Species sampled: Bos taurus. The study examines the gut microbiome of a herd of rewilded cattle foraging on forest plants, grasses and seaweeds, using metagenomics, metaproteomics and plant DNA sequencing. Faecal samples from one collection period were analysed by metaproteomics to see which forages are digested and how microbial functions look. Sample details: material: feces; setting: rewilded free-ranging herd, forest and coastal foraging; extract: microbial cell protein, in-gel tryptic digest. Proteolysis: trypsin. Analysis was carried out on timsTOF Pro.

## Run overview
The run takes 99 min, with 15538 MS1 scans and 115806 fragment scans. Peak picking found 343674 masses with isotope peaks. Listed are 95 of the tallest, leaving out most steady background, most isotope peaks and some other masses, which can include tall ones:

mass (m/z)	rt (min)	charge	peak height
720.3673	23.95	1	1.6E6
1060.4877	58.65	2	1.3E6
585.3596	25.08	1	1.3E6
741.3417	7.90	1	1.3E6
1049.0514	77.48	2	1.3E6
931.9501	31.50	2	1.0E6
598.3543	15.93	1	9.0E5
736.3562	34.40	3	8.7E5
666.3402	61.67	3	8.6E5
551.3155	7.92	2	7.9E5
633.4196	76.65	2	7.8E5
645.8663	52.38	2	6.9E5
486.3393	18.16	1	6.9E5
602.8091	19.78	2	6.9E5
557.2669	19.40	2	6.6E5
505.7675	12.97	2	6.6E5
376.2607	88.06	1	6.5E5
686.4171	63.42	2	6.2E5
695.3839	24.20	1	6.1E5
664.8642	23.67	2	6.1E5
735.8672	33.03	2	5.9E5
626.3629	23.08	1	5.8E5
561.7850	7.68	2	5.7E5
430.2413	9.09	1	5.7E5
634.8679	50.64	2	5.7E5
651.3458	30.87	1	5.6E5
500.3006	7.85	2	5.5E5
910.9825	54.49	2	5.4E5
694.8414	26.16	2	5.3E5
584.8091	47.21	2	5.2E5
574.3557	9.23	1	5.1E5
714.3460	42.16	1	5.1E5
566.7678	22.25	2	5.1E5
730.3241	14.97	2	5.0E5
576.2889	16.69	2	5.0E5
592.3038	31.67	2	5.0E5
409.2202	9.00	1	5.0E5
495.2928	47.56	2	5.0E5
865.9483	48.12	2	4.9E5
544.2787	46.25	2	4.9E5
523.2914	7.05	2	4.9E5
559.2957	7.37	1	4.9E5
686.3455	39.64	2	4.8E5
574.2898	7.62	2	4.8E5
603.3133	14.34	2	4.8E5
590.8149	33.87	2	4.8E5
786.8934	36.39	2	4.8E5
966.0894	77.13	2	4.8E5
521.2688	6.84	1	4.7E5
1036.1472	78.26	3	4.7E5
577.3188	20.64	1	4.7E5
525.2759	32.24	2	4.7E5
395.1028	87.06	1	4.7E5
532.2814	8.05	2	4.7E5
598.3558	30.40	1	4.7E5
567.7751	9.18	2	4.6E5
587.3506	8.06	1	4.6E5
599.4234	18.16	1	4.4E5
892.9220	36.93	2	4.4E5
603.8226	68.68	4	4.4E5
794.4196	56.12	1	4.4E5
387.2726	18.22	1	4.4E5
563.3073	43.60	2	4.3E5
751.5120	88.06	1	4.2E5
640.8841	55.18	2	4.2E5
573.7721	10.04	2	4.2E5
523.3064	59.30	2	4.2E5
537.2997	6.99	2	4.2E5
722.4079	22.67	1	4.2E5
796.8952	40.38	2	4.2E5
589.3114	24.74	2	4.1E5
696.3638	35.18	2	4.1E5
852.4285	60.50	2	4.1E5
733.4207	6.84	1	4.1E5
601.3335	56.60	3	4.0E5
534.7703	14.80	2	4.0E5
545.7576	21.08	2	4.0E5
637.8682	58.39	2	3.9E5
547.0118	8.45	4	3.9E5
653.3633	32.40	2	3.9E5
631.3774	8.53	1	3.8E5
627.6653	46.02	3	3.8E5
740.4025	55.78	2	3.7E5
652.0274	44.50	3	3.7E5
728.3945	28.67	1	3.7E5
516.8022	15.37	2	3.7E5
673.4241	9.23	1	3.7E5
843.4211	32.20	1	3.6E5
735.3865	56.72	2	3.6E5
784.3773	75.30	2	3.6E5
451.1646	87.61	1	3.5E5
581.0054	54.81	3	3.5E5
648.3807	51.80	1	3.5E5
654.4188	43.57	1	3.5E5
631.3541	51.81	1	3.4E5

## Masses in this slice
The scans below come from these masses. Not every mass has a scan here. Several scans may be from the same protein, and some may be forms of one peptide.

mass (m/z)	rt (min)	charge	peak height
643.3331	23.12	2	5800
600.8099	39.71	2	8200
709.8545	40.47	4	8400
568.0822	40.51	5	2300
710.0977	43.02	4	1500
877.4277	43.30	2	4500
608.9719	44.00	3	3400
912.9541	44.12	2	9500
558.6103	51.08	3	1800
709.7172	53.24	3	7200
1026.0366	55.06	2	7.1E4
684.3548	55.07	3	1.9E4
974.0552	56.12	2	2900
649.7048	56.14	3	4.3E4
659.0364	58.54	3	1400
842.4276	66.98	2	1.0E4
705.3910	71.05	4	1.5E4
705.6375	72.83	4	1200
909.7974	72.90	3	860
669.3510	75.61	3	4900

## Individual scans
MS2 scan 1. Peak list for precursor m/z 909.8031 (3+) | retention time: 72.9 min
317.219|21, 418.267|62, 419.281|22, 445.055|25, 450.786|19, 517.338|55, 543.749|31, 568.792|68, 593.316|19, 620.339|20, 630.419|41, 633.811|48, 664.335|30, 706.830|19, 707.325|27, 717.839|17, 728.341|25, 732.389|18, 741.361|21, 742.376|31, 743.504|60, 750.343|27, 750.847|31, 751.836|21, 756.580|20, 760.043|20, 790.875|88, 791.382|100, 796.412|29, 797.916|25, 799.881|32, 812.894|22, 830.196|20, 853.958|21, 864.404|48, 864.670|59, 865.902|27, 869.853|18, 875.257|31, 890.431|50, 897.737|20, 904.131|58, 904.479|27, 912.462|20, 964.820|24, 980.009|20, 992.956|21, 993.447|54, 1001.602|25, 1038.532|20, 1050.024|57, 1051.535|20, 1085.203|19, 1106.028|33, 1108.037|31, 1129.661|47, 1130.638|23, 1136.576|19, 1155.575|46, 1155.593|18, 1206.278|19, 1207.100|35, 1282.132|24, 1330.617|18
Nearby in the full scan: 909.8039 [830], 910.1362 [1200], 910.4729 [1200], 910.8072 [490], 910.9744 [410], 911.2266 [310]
Leading candidate: AAIHAEAPEFVEM(ox)SVEQEILVTGIK, probability 99%
Labelled peaks: 317.219 y3 +GIK, 418.267 y4 +T, 517.338 y5 +V, 630.419 y6 +L, 743.504 y7 +I, 1129.661 y10 +EQE, 796.412 y14^2, 664.335 b7, 890.431 b9 +PE, 1136.576 b11 +FV, 568.792 b11^2, 706.830 b13^2 +EM(ox), 750.343 b14^2 +S, 799.881 b15^2 +V, 864.404 b16^2 +E, 992.956 b18^2 +QE, 1106.028 b20^2 +IL, 1155.575 b21^2 +V, 790.875 b15-18^2, 1282.132 b24-18^2, 904.131 p-17^3, 707.325 b13^2 iso1, 750.847 b14^2 iso1, 791.382 b15-18^2 iso1

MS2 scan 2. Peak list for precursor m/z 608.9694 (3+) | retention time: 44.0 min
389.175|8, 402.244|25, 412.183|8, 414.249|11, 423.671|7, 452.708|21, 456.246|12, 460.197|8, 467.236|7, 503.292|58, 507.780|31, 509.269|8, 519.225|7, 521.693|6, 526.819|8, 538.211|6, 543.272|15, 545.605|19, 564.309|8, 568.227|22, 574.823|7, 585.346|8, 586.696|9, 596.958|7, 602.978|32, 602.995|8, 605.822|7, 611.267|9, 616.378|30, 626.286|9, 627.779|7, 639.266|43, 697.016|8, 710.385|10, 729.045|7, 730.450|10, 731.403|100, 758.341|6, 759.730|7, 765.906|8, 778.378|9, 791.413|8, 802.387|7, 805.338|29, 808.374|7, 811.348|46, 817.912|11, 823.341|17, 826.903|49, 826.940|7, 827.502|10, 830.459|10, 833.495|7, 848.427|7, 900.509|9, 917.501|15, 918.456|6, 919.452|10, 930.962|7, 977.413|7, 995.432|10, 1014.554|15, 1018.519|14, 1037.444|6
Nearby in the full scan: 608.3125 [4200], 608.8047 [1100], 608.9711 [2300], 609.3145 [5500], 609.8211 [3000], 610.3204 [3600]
Leading candidate: ATPPEEDAPSVDITNIR, probability 99%
Labelled peaks: 402.244 y3 +NIR, 503.292 y4 +T, 616.378 y5 +I, 731.403 y6 +D, 830.459 y7 +V, 917.501 y8 +S, 1014.554 y9 +P, 507.780 y9^2, 778.378 y14^2, 826.903 y15^2 +P, 811.348 b8, 995.432 b10 +PS, 817.912 y15-18^2, 977.413 b10-18

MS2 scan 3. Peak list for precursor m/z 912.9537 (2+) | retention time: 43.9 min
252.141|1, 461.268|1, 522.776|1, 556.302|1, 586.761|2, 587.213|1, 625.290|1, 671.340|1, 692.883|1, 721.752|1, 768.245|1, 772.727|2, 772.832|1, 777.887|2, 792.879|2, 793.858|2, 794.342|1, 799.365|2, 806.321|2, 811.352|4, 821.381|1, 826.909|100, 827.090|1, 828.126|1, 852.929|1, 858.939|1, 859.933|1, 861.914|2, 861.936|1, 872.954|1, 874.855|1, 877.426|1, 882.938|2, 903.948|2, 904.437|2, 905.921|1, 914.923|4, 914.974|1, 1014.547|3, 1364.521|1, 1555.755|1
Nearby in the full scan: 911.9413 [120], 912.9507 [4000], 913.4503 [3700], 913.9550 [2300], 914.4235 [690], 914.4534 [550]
Leading candidate: ATPPEEDAPSVDITNIR, probability 30%
Labelled peaks: 1014.547 y9, 1555.755 y14, 826.909 y15^2 +P, 877.426 y16^2 +T, 625.290 b6, 811.352 b8 +DA, 903.948 p-18^2, 904.437 p-17^2

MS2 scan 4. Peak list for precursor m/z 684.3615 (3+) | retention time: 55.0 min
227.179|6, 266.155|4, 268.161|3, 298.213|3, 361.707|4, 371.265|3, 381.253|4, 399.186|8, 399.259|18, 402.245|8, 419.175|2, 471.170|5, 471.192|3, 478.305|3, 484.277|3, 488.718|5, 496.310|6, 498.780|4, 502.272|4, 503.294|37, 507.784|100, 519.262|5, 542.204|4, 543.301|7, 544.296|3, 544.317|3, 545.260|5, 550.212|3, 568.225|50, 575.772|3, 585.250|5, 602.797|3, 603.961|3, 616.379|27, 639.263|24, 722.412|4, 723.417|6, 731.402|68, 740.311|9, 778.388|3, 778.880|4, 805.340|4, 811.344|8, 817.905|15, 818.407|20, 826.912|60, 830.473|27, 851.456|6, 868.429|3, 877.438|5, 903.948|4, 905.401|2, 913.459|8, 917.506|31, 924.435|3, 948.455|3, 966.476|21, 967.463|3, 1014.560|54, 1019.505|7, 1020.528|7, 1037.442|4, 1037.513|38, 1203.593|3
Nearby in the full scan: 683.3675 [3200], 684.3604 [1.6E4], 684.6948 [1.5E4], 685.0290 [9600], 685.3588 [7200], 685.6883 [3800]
Against scan 2, the neutral mass is about 226.18 Da heavier. The peaks in common include that scan's y5, y6, y7, y8, y9, y9^2, y14^2 and y15^2. Shifted by that mass: that scan's b8 to 1037.513 (b10 here).
Leading candidate: ILATPPEEDAPSVDITNIR, probability 99%
Labelled peaks: 402.245 y3 +NIR, 503.294 y4 +T, 616.379 y5 +I, 731.402 y6 +D, 830.473 y7 +V, 917.506 y8 +S, 1014.560 y9 +P, 507.784 y9^2, 543.301 y10^2 +A, 778.388 y14^2, 826.912 y15^2 +P, 877.438 y16^2 +T, 227.179 b2 +IL, 298.213 b3 +A, 399.259 b4 +T, 496.310 b5 +P, 722.412 b7 +PE, 851.456 b8 +E, 966.476 b9 +D, 1037.513 b10 +A, 498.780 y9-18^2, 817.905 y15-18^2, 818.407 y15-17^2, 868.429 y16-18^2, 903.948 y17-18^2, 381.253 b4-18, 478.305 b5-18, 948.455 b9-18, 1019.505 b10-18, 1203.593 b12-18, 371.265 a4, 399.186 int(PSVD), 471.170 int(PEED), 568.225 int(PPEED), 639.263 int(PPEEDA)

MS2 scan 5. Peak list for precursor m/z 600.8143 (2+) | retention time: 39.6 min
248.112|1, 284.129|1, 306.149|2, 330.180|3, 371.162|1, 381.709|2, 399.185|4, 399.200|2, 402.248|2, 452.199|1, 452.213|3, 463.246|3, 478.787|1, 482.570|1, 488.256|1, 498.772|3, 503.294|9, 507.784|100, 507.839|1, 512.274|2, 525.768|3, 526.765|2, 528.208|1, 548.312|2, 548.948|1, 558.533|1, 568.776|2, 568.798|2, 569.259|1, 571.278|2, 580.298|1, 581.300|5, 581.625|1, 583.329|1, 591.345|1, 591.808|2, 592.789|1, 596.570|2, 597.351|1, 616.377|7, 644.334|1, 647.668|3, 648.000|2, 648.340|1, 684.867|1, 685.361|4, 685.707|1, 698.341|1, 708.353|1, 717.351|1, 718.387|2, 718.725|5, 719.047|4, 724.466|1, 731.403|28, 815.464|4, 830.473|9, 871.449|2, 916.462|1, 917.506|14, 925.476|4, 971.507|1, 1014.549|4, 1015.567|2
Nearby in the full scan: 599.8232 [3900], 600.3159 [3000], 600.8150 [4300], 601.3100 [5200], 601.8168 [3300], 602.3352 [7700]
Relative to scan 2, this peptide measures about 624.27 Da lighter. The peaks in common include that scan's y3, y4, y5, y6, y7, y8, y9 and y9^2. Moved by the same mass: scan 2's b10 to 371.162 (b4 here).
Leading candidate: DAPSVDITNIR, probability 99%
Labelled peaks: 402.248 y3 +NIR, 503.294 y4 +T, 616.377 y5 +I, 731.403 y6 +D, 830.473 y7 +V, 917.506 y8 +S, 1014.549 y9 +P, 507.784 y9^2, 284.129 b3 +DAP, 371.162 b4 +S, 698.341 b7 +VDI, 498.772 y9-18^2, 452.213 b5-18, 591.808 p-18^2, 399.185 int(PSVD), 512.274 int(PSVDI)

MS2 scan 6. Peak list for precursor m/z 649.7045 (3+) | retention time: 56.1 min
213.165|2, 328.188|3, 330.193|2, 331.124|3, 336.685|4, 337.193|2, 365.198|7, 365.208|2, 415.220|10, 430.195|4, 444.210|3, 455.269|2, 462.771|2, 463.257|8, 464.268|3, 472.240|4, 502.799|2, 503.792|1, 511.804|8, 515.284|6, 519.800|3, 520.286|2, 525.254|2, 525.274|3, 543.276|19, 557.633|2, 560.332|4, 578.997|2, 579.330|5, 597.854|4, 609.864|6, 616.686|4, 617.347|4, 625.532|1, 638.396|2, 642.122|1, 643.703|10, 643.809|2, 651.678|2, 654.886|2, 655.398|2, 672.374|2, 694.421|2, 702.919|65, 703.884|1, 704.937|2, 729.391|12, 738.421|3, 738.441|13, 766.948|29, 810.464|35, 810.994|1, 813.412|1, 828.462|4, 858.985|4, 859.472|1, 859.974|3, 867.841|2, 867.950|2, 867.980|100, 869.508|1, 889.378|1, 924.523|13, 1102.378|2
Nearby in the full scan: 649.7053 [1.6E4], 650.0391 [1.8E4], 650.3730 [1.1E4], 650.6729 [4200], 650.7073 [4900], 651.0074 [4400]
Leading candidate: VLDSGAPIRIPVGPETLGR, probability 99%
Labelled peaks: 672.374 y6, 336.685 y6^2, 729.391 y7 +G, 365.198 y7^2, 828.462 y8 +V, 463.257 y9^2 +P, 519.800 y10^2 +I, 597.854 y11^2 +R, 702.919 y13^2 +PI, 738.441 y14^2 +A, 766.948 y15^2 +G, 810.464 y16^2 +S, 867.980 y17^2 +D, 924.523 y18^2 +L, 616.686 y18^3, 328.188 b3 +VLD, 415.220 b4 +S, 472.240 b5 +G, 543.276 b6 +A, 455.269 b9^2 +PIR, 511.804 b10^2 +I, 560.332 b11^2 +P, 609.864 b12^2 +V, 858.985 y17-18^2, 859.472 y17-17^2, 525.274 b6-18, 502.799 b10-18^2, 515.284 a6, 643.703 p-18^3, 331.124 int(DSGA)

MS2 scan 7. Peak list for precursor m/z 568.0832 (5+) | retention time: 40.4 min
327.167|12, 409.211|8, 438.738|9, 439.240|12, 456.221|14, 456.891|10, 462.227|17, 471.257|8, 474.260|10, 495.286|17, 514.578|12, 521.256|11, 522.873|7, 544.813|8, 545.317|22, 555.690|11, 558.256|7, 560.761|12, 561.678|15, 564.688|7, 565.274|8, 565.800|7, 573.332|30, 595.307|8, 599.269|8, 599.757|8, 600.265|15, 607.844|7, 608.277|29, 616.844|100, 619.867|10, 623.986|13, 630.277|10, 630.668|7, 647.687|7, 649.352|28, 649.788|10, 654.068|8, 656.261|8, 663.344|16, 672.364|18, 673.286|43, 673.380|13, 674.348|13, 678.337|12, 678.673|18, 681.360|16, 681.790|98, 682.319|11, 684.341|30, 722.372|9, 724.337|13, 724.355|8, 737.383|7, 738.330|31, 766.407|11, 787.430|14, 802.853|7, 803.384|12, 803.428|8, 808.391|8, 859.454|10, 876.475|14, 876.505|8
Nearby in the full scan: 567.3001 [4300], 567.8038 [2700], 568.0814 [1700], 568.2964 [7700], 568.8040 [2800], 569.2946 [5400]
Leading candidate: TREGNDLYHEM(ox)IESGVINLKDATSK, probability 99%
Labelled peaks: 521.256 y5, 649.352 y6 +K, 876.475 y8 +NL, 438.738 y8^2, 495.286 y9^2 +I, 544.813 y10^2 +V, 573.332 y11^2 +G, 616.844 y12^2 +S, 681.360 y13^2 +E, 684.341 y18^3, 558.256 b5, 673.286 b6 +D, 608.277 b10^2, 681.790 b11^2 +M(ox), 738.330 b12^2 +I, 802.853 b13^2 +E, 859.454 y8-17, 607.844 y12-18^2, 672.364 y13-18^2, 656.261 b6-17, 599.269 b10-18^2, 599.757 b10-17^2, 471.257 int(NLKD)

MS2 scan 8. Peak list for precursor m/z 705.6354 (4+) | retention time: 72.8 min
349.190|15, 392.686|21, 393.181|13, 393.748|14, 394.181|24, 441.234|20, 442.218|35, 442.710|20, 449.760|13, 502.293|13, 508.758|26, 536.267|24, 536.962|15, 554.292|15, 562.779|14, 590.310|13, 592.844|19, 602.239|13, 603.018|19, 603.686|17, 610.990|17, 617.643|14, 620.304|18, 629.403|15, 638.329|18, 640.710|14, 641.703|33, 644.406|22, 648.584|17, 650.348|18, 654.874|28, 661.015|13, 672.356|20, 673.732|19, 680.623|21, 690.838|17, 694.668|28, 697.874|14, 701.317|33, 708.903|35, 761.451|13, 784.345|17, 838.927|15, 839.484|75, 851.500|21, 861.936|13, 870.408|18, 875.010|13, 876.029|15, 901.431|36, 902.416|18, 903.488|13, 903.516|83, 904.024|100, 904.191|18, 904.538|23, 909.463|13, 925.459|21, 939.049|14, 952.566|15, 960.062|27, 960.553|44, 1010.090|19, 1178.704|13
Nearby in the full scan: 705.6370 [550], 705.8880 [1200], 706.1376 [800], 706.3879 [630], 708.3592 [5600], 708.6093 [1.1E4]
Leading candidate: N(deam)KDDQVTVIGAGVTLHEALAAADLLKR, probability 45% or NKDDQ(deam)VTVIGAGVTLHEALAAADLLKR, probability 40%
Too few site-determining ions to place the modification firmly.
Labelled peaks (best match): 644.406 y5, 393.748 y7^2 +AA, 761.451 y14^2, 839.484 y16^2 +GV, 875.010 y17^2 +A, 903.516 y18^2 +G, 960.062 y19^2 +I, 602.239 b5, 701.317 b6 +V, 901.431 b8 +TV, 536.267 b10^2 +IG, 925.459 b18^2, 784.345 b7-18, 442.218 b8-18^2, 442.710 b8-17^2, 562.779 b11-18^2, 904.024 y18^2 iso1

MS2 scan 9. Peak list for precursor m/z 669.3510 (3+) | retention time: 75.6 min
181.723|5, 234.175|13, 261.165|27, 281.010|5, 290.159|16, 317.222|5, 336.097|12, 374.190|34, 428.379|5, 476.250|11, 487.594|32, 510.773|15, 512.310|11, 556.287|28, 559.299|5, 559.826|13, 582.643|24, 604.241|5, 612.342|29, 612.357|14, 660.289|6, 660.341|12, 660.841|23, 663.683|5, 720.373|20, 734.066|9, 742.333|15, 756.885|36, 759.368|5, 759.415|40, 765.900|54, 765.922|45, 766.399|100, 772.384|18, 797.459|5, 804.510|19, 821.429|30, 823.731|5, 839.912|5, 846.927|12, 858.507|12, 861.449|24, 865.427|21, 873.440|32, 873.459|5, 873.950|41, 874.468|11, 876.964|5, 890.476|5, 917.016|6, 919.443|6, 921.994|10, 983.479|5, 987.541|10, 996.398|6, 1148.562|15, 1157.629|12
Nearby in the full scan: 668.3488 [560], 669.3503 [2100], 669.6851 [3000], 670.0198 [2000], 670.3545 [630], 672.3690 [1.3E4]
Leading candidate: FLSQPFQ(deam)VAEVFTGHLGK, probability 95%
Labelled peaks: 317.222 y3 +LGK, 612.342 y6 +TGH, 759.415 y7 +F, 1157.629 y11, 765.900 y14^2 +PFQ(deam), 873.440 y16^2 +SQ, 476.250 b4, 720.373 b6 +PF, 1148.562 b10, 663.683 p-17^3, 766.399 y14^2 iso1, 873.950 y16^2 iso1

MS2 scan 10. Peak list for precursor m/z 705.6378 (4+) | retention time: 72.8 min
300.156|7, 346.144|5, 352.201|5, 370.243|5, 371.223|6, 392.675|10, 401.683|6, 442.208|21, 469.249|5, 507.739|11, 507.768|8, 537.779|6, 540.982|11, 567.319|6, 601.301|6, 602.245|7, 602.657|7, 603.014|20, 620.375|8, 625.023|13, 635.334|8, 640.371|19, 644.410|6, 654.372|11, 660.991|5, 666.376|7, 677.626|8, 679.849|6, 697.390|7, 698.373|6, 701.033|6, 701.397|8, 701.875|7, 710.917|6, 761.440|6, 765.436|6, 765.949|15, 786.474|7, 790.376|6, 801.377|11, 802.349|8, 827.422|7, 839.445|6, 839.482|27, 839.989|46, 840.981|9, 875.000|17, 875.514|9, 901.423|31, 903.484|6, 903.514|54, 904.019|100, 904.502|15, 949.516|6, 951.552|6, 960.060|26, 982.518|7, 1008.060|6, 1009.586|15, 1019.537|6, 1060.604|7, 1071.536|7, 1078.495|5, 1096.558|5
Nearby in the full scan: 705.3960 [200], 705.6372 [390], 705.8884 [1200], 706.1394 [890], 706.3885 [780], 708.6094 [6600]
Leading candidate: NKDDQ(deam)VTVIGAGVTLHEALAAADLLKR, probability 45% or N(deam)KDDQVTVIGAGVTLHEALAAADLLKR, probability 40%
Too few site-determining ions to place the modification firmly.
Labelled peaks (best match): 644.410 y5, 786.474 y7 +AA, 654.372 y12^2, 710.917 y13^2 +L, 761.440 y14^2 +T, 540.982 y15^3 +V, 839.482 y16^2 +G, 875.000 y17^2 +A, 903.514 y18^2 +G, 960.060 y19^2 +I, 640.371 y19^3, 1009.586 y20^2 +V, 602.245 b5, 802.349 b7 +VT, 401.683 b7^2, 901.423 b8 +V, 507.768 b9^2 +I, 1071.536 b10 +G, 951.552 y19-17^2, 392.675 b7-18^2, 442.208 b8-18^2, 300.156 int(ADL), 839.989 y16^2 iso1, 904.019 y18^2 iso1

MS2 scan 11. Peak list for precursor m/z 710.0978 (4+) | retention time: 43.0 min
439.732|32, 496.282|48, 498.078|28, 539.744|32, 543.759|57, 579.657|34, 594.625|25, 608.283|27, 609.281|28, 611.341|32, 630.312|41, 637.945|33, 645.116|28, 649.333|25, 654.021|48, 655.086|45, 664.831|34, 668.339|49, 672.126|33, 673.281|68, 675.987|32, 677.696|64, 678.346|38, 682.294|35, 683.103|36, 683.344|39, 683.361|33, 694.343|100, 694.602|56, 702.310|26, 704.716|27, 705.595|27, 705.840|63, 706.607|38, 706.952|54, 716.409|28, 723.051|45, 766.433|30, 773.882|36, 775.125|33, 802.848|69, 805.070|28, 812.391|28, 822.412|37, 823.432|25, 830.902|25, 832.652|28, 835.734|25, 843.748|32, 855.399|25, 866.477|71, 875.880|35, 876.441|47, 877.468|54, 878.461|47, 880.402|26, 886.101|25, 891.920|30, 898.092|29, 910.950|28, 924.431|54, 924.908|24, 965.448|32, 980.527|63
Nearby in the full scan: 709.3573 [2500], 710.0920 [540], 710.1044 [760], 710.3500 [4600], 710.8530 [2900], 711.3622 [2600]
Leading candidate: unidentified

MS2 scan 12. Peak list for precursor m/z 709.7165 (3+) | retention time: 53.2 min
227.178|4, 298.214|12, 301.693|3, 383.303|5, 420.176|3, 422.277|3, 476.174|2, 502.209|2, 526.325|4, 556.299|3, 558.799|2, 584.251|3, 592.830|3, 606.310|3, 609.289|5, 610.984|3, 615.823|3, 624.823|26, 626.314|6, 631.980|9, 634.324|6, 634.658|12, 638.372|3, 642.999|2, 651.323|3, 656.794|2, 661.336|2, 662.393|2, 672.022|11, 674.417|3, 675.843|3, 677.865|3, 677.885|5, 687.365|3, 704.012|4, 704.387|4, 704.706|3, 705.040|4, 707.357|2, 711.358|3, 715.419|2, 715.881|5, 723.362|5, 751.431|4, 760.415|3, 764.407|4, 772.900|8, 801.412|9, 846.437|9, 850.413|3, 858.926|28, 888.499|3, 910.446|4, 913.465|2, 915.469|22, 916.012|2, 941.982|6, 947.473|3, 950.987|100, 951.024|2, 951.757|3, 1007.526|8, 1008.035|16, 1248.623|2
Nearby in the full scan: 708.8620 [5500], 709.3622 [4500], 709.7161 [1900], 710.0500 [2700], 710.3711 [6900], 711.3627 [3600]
Leading candidate: IIALDGDTKNSTFSELFKK, probability 90%
Labelled peaks: 422.277 y3 +FKK, 751.431 y6 +SEL, 772.900 y13^2, 801.412 y14^2 +G, 858.926 y15^2 +D, 915.469 y16^2 +L, 950.987 y17^2 +A, 634.324 y17^3, 1007.526 y18^2 +I, 672.022 y18^3, 227.178 b2 +II, 298.214 b3 +A, 526.325 b5 +LD, 850.413 y15-17^2, 941.982 y17-18^2, 606.310 b12-18^2, 723.362 b14-18^2, 634.658 y17^3 iso1, 1008.035 y18^2 iso1

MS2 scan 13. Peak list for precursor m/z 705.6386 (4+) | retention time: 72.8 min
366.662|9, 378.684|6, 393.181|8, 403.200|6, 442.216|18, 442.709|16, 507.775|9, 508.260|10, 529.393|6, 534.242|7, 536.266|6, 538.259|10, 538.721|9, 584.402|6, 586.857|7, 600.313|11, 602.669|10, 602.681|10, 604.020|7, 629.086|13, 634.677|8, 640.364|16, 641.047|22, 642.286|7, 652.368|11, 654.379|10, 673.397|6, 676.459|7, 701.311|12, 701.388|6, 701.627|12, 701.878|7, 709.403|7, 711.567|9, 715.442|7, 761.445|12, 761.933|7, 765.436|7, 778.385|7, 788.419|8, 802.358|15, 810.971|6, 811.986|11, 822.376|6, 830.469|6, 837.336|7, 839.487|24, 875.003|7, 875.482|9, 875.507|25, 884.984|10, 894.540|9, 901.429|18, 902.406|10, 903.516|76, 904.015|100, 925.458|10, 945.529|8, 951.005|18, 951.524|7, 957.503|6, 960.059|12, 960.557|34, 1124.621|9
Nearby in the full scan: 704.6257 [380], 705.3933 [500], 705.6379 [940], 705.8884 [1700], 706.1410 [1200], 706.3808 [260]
Leading candidate: NKDDQ(deam)VTVIGAGVTLHEALAAADLLKR, probability 45% or N(deam)KDDQVTVIGAGVTLHEALAAADLLKR, probability 40%
Too few site-determining ions to place the modification firmly.
Labelled peaks (best match): 715.442 y6, 654.379 y12^2, 761.445 y14^2 +TL, 810.971 y15^2 +V, 839.487 y16^2 +G, 875.003 y17^2 +A, 903.516 y18^2 +G, 602.681 y18^3, 960.059 y19^2 +I, 673.397 y20^3 +V, 701.311 b6, 802.358 b7 +T, 901.429 b8 +V, 536.266 b10^2 +IG, 925.458 b18^2, 830.469 y16-18^2, 442.216 b8-18^2, 442.709 b8-17^2, 701.388 p-17^4, 904.015 y18^2 iso1

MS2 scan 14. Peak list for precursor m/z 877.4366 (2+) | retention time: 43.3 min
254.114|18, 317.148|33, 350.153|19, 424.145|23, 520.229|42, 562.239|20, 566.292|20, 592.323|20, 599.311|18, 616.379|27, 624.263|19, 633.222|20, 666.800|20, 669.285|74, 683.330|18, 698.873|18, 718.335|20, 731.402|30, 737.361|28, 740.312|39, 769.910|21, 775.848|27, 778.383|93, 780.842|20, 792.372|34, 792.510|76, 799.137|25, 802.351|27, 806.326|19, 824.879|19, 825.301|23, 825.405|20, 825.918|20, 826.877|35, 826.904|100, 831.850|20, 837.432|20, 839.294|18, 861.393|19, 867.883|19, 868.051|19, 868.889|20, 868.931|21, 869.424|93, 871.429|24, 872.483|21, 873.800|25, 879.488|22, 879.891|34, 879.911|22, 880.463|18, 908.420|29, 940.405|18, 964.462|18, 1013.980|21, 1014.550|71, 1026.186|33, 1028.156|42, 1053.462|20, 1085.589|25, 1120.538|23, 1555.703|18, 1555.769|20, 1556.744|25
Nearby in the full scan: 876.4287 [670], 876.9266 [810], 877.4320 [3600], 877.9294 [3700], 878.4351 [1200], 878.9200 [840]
Against scan 2, the neutral mass is about 71.03 Da lighter. Shared peaks include that scan's y5, y6, y9, y14^2 and y15^2. Moved by the same mass: that scan's b8 to 740.312 (b7 here).
Leading candidate: TPPEEDAPSVDITNIR, probability 70%
Labelled peaks: 616.379 y5, 731.402 y6 +D, 1014.550 y9 +PSV, 1085.589 y10 +A, 1555.769 y14, 778.383 y14^2, 826.904 y15^2 +P, 669.285 b6, 740.312 b7 +A, 868.931 p-17^2

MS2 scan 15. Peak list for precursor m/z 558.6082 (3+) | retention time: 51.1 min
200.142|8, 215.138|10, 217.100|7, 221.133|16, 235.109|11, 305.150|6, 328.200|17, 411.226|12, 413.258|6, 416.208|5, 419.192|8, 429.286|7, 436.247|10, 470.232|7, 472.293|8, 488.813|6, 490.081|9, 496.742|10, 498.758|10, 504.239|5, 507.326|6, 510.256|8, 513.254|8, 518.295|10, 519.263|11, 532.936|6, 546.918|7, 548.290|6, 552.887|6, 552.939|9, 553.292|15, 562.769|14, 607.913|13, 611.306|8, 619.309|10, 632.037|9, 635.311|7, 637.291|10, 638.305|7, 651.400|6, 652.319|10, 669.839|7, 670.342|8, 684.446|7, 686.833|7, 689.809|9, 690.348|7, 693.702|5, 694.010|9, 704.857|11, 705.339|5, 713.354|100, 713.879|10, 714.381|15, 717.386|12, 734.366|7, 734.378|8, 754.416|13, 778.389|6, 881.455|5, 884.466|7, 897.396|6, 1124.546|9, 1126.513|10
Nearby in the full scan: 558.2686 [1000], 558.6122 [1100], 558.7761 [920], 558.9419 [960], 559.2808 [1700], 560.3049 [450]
Leading candidate: TFSTLNEFVSHYTK, probability 99%
Labelled peaks: 411.226 y3 +YTK, 548.290 y4 +H, 635.311 y5 +S, 734.378 y6 +V, 881.455 y7 +F, 1124.546 y9 +NE, 562.769 y9^2, 619.309 y10^2 +L, 669.839 y11^2 +T, 713.354 y12^2 +S, 496.742 y8-18^2, 778.389 y13-17^2, 419.192 b4-18, 221.133 a2, 552.939 p-17^3, 670.342 y11^2 iso1

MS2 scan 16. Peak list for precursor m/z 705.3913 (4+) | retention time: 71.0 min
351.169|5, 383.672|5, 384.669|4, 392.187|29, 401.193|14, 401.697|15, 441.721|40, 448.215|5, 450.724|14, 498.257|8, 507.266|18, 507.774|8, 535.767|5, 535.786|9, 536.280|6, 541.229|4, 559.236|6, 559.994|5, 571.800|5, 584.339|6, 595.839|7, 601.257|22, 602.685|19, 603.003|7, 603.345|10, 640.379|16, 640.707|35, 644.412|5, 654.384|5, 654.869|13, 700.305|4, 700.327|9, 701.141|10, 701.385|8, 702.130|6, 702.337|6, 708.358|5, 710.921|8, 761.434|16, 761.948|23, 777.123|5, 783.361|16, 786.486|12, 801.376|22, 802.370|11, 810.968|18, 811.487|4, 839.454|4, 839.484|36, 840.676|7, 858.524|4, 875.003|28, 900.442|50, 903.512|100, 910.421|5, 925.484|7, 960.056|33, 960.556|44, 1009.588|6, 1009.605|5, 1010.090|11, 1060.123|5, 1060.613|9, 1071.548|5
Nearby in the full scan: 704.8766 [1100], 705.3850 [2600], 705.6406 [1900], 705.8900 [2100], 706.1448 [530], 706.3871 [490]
Leading candidate: NKDDQVTVIGAGVTLHEALAAADLLKR, probability 99%
Labelled peaks: 644.412 y5, 786.486 y7 +AA, 654.384 y12^2, 710.921 y13^2 +L, 761.434 y14^2 +T, 810.968 y15^2 +V, 839.484 y16^2 +G, 559.994 y16^3, 875.003 y17^2 +A, 903.512 y18^2 +G, 602.685 y18^3, 960.056 y19^2 +I, 640.379 y19^3, 1009.588 y20^2 +V, 1060.123 y21^2 +T, 601.257 b5, 700.327 b6 +V, 801.376 b7 +T, 401.193 b7^2, 900.442 b8 +V, 450.724 b8^2, 507.266 b9^2 +I, 535.786 b10^2 +G, 839.454 b25^3, 783.361 b7-18, 392.187 b7-18^2, 441.721 b8-18^2, 498.257 b9-18^2, 701.141 p-17^4, 960.556 y19^2 iso1, 1010.090 y20^2 iso1

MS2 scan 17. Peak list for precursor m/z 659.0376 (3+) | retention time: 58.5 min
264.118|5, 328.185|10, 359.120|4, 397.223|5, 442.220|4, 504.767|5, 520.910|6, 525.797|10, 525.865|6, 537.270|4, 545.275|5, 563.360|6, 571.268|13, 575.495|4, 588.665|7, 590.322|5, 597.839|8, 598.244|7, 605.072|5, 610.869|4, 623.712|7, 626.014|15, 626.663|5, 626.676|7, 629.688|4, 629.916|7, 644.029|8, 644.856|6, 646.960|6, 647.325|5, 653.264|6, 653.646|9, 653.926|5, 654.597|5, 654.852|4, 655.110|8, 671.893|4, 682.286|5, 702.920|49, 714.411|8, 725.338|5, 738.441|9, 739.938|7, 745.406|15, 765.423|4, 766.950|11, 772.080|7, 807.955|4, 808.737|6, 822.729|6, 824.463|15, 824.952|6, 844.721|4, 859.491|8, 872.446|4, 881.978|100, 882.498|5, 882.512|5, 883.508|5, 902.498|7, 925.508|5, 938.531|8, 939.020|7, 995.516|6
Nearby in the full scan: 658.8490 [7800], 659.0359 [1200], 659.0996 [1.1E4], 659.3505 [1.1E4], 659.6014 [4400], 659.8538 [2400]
Leading candidate: VLDS(fo)GAPIRIPVGPETLGR, probability 40%
Labelled peaks: 925.508 y9, 702.920 y13^2, 738.441 y14^2 +A, 766.950 y15^2 +G, 824.463 y16^2 +S(fo), 881.978 y17^2 +D, 938.531 y18^2 +L, 626.014 y18^3, 328.185 b3 +VLD, 571.268 b6 +S(fo)GA, 525.797 b10^2, 765.423 b15^2, 359.120 int(DS(fo)GA)

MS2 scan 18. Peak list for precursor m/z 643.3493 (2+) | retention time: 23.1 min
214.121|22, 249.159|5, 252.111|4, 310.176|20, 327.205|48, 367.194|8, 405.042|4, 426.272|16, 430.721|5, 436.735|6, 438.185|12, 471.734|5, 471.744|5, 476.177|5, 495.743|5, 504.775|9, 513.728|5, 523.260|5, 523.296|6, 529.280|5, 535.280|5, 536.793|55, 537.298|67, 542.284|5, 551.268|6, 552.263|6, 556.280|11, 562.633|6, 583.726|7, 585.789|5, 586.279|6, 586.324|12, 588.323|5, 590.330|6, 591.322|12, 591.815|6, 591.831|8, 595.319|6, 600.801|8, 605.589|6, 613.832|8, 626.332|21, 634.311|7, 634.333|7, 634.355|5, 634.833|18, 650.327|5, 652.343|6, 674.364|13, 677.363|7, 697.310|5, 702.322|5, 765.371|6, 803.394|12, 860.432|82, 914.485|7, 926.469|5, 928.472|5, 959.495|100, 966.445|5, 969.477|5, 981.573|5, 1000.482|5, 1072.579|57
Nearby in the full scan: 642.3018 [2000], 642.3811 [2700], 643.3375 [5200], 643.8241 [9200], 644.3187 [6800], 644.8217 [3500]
Leading candidate: NVLVGEHNIYK, probability 99%
Labelled peaks: 310.176 y2 +YK, 537.298 y4 +NI, 674.364 y5 +H, 803.394 y6 +E, 860.432 y7 +G, 430.721 y7^2, 959.495 y8 +V, 1072.579 y9 +L, 536.793 y9^2, 586.324 y10^2 +V, 214.121 b2 +NV, 327.205 b3 +L, 426.272 b4 +V, 471.734 y8-17^2, 595.319 b6-17, 634.333 p-18^2, 634.833 p-17^2, 252.111 int(HN)

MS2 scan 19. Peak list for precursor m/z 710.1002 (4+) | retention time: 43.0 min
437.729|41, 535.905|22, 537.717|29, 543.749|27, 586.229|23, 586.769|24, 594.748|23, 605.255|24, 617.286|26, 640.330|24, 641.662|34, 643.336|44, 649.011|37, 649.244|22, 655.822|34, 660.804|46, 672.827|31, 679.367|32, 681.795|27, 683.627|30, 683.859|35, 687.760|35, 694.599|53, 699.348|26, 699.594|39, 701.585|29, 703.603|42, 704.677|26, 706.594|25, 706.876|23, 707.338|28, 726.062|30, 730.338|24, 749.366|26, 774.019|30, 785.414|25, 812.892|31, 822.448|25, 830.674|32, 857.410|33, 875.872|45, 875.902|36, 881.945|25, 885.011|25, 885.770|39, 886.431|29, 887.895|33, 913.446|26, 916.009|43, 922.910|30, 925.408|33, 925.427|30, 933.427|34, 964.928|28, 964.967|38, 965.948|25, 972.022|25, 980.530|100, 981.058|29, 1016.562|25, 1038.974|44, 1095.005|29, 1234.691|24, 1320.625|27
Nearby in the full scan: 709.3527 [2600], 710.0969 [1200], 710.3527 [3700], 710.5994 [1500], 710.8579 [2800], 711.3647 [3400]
Leading candidate: not identified

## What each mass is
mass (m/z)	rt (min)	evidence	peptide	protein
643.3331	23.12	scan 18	NVLVGEHNIYK	FRK
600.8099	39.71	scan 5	DAPSVDITNIR	TKT
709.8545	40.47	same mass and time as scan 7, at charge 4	TREGNDLYHEM(ox)IESGVINLKDATSK	ATP5F1B
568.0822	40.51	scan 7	TREGNDLYHEM(ox)IESGVINLKDATSK	ATP5F1B
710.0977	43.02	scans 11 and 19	no label	-
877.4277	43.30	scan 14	TPPEEDAPSVDITNIR (uncertain)	TKT, if the peptide is right
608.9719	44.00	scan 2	ATPPEEDAPSVDITNIR	TKT
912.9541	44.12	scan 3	ATPPEEDAPSVDITNIR (only a guess)	TKT, if the peptide is right
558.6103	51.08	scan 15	TFSTLNEFVSHYTK	FRK
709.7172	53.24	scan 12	IIALDGDTKNSTFSELFKK	TKT
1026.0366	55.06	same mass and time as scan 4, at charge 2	ILATPPEEDAPSVDITNIR	TKT
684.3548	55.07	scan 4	ILATPPEEDAPSVDITNIR	TKT
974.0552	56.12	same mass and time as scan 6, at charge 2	VLDSGAPIRIPVGPETLGR	ATP5F1B
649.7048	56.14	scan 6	VLDSGAPIRIPVGPETLGR	ATP5F1B
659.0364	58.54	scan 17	VLDS(fo)GAPIRIPVGPETLGR (only a guess)	ATP5F1B, if the peptide is right
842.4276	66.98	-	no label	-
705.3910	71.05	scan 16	NKDDQVTVIGAGVTLHEALAAADLLKR	TKT
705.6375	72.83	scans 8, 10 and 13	NKDDQ(deam)VTVIGAGVTLHEALAAADLLKR (site uncertain)	TKT
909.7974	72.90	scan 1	AAIHAEAPEFVEM(ox)SVEQEILVTGIK	ATP5F1B
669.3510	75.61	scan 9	FLSQPFQ(deam)VAEVFTGHLGK	ATP5F1B

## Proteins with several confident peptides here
- Scans 1, 6, 7 and 9: 4 peptides of ATP synthase F(1) complex catalytic subunit beta, mitochondrial (ATP5F1B, P00829). These scans cover residues 125-143, 164-188, 240-264 and 463-480 of its 528 residues. Scan 17 may belong here too.
- Scans 2, 4, 5, 8, 10, 12, 13 and 16: 5 peptides of Transketolase (TKT, Q6B855). These scans cover residues 284-302, 335-353 and 498-524 of its 623 residues. Scans 3 and 14 may belong here too.
- Scans 15 and 18: 2 peptides of Tyrosine-protein kinase (FRK, E1BPI3). These scans cover residues 192-205 and 369-379 of its 514 residues.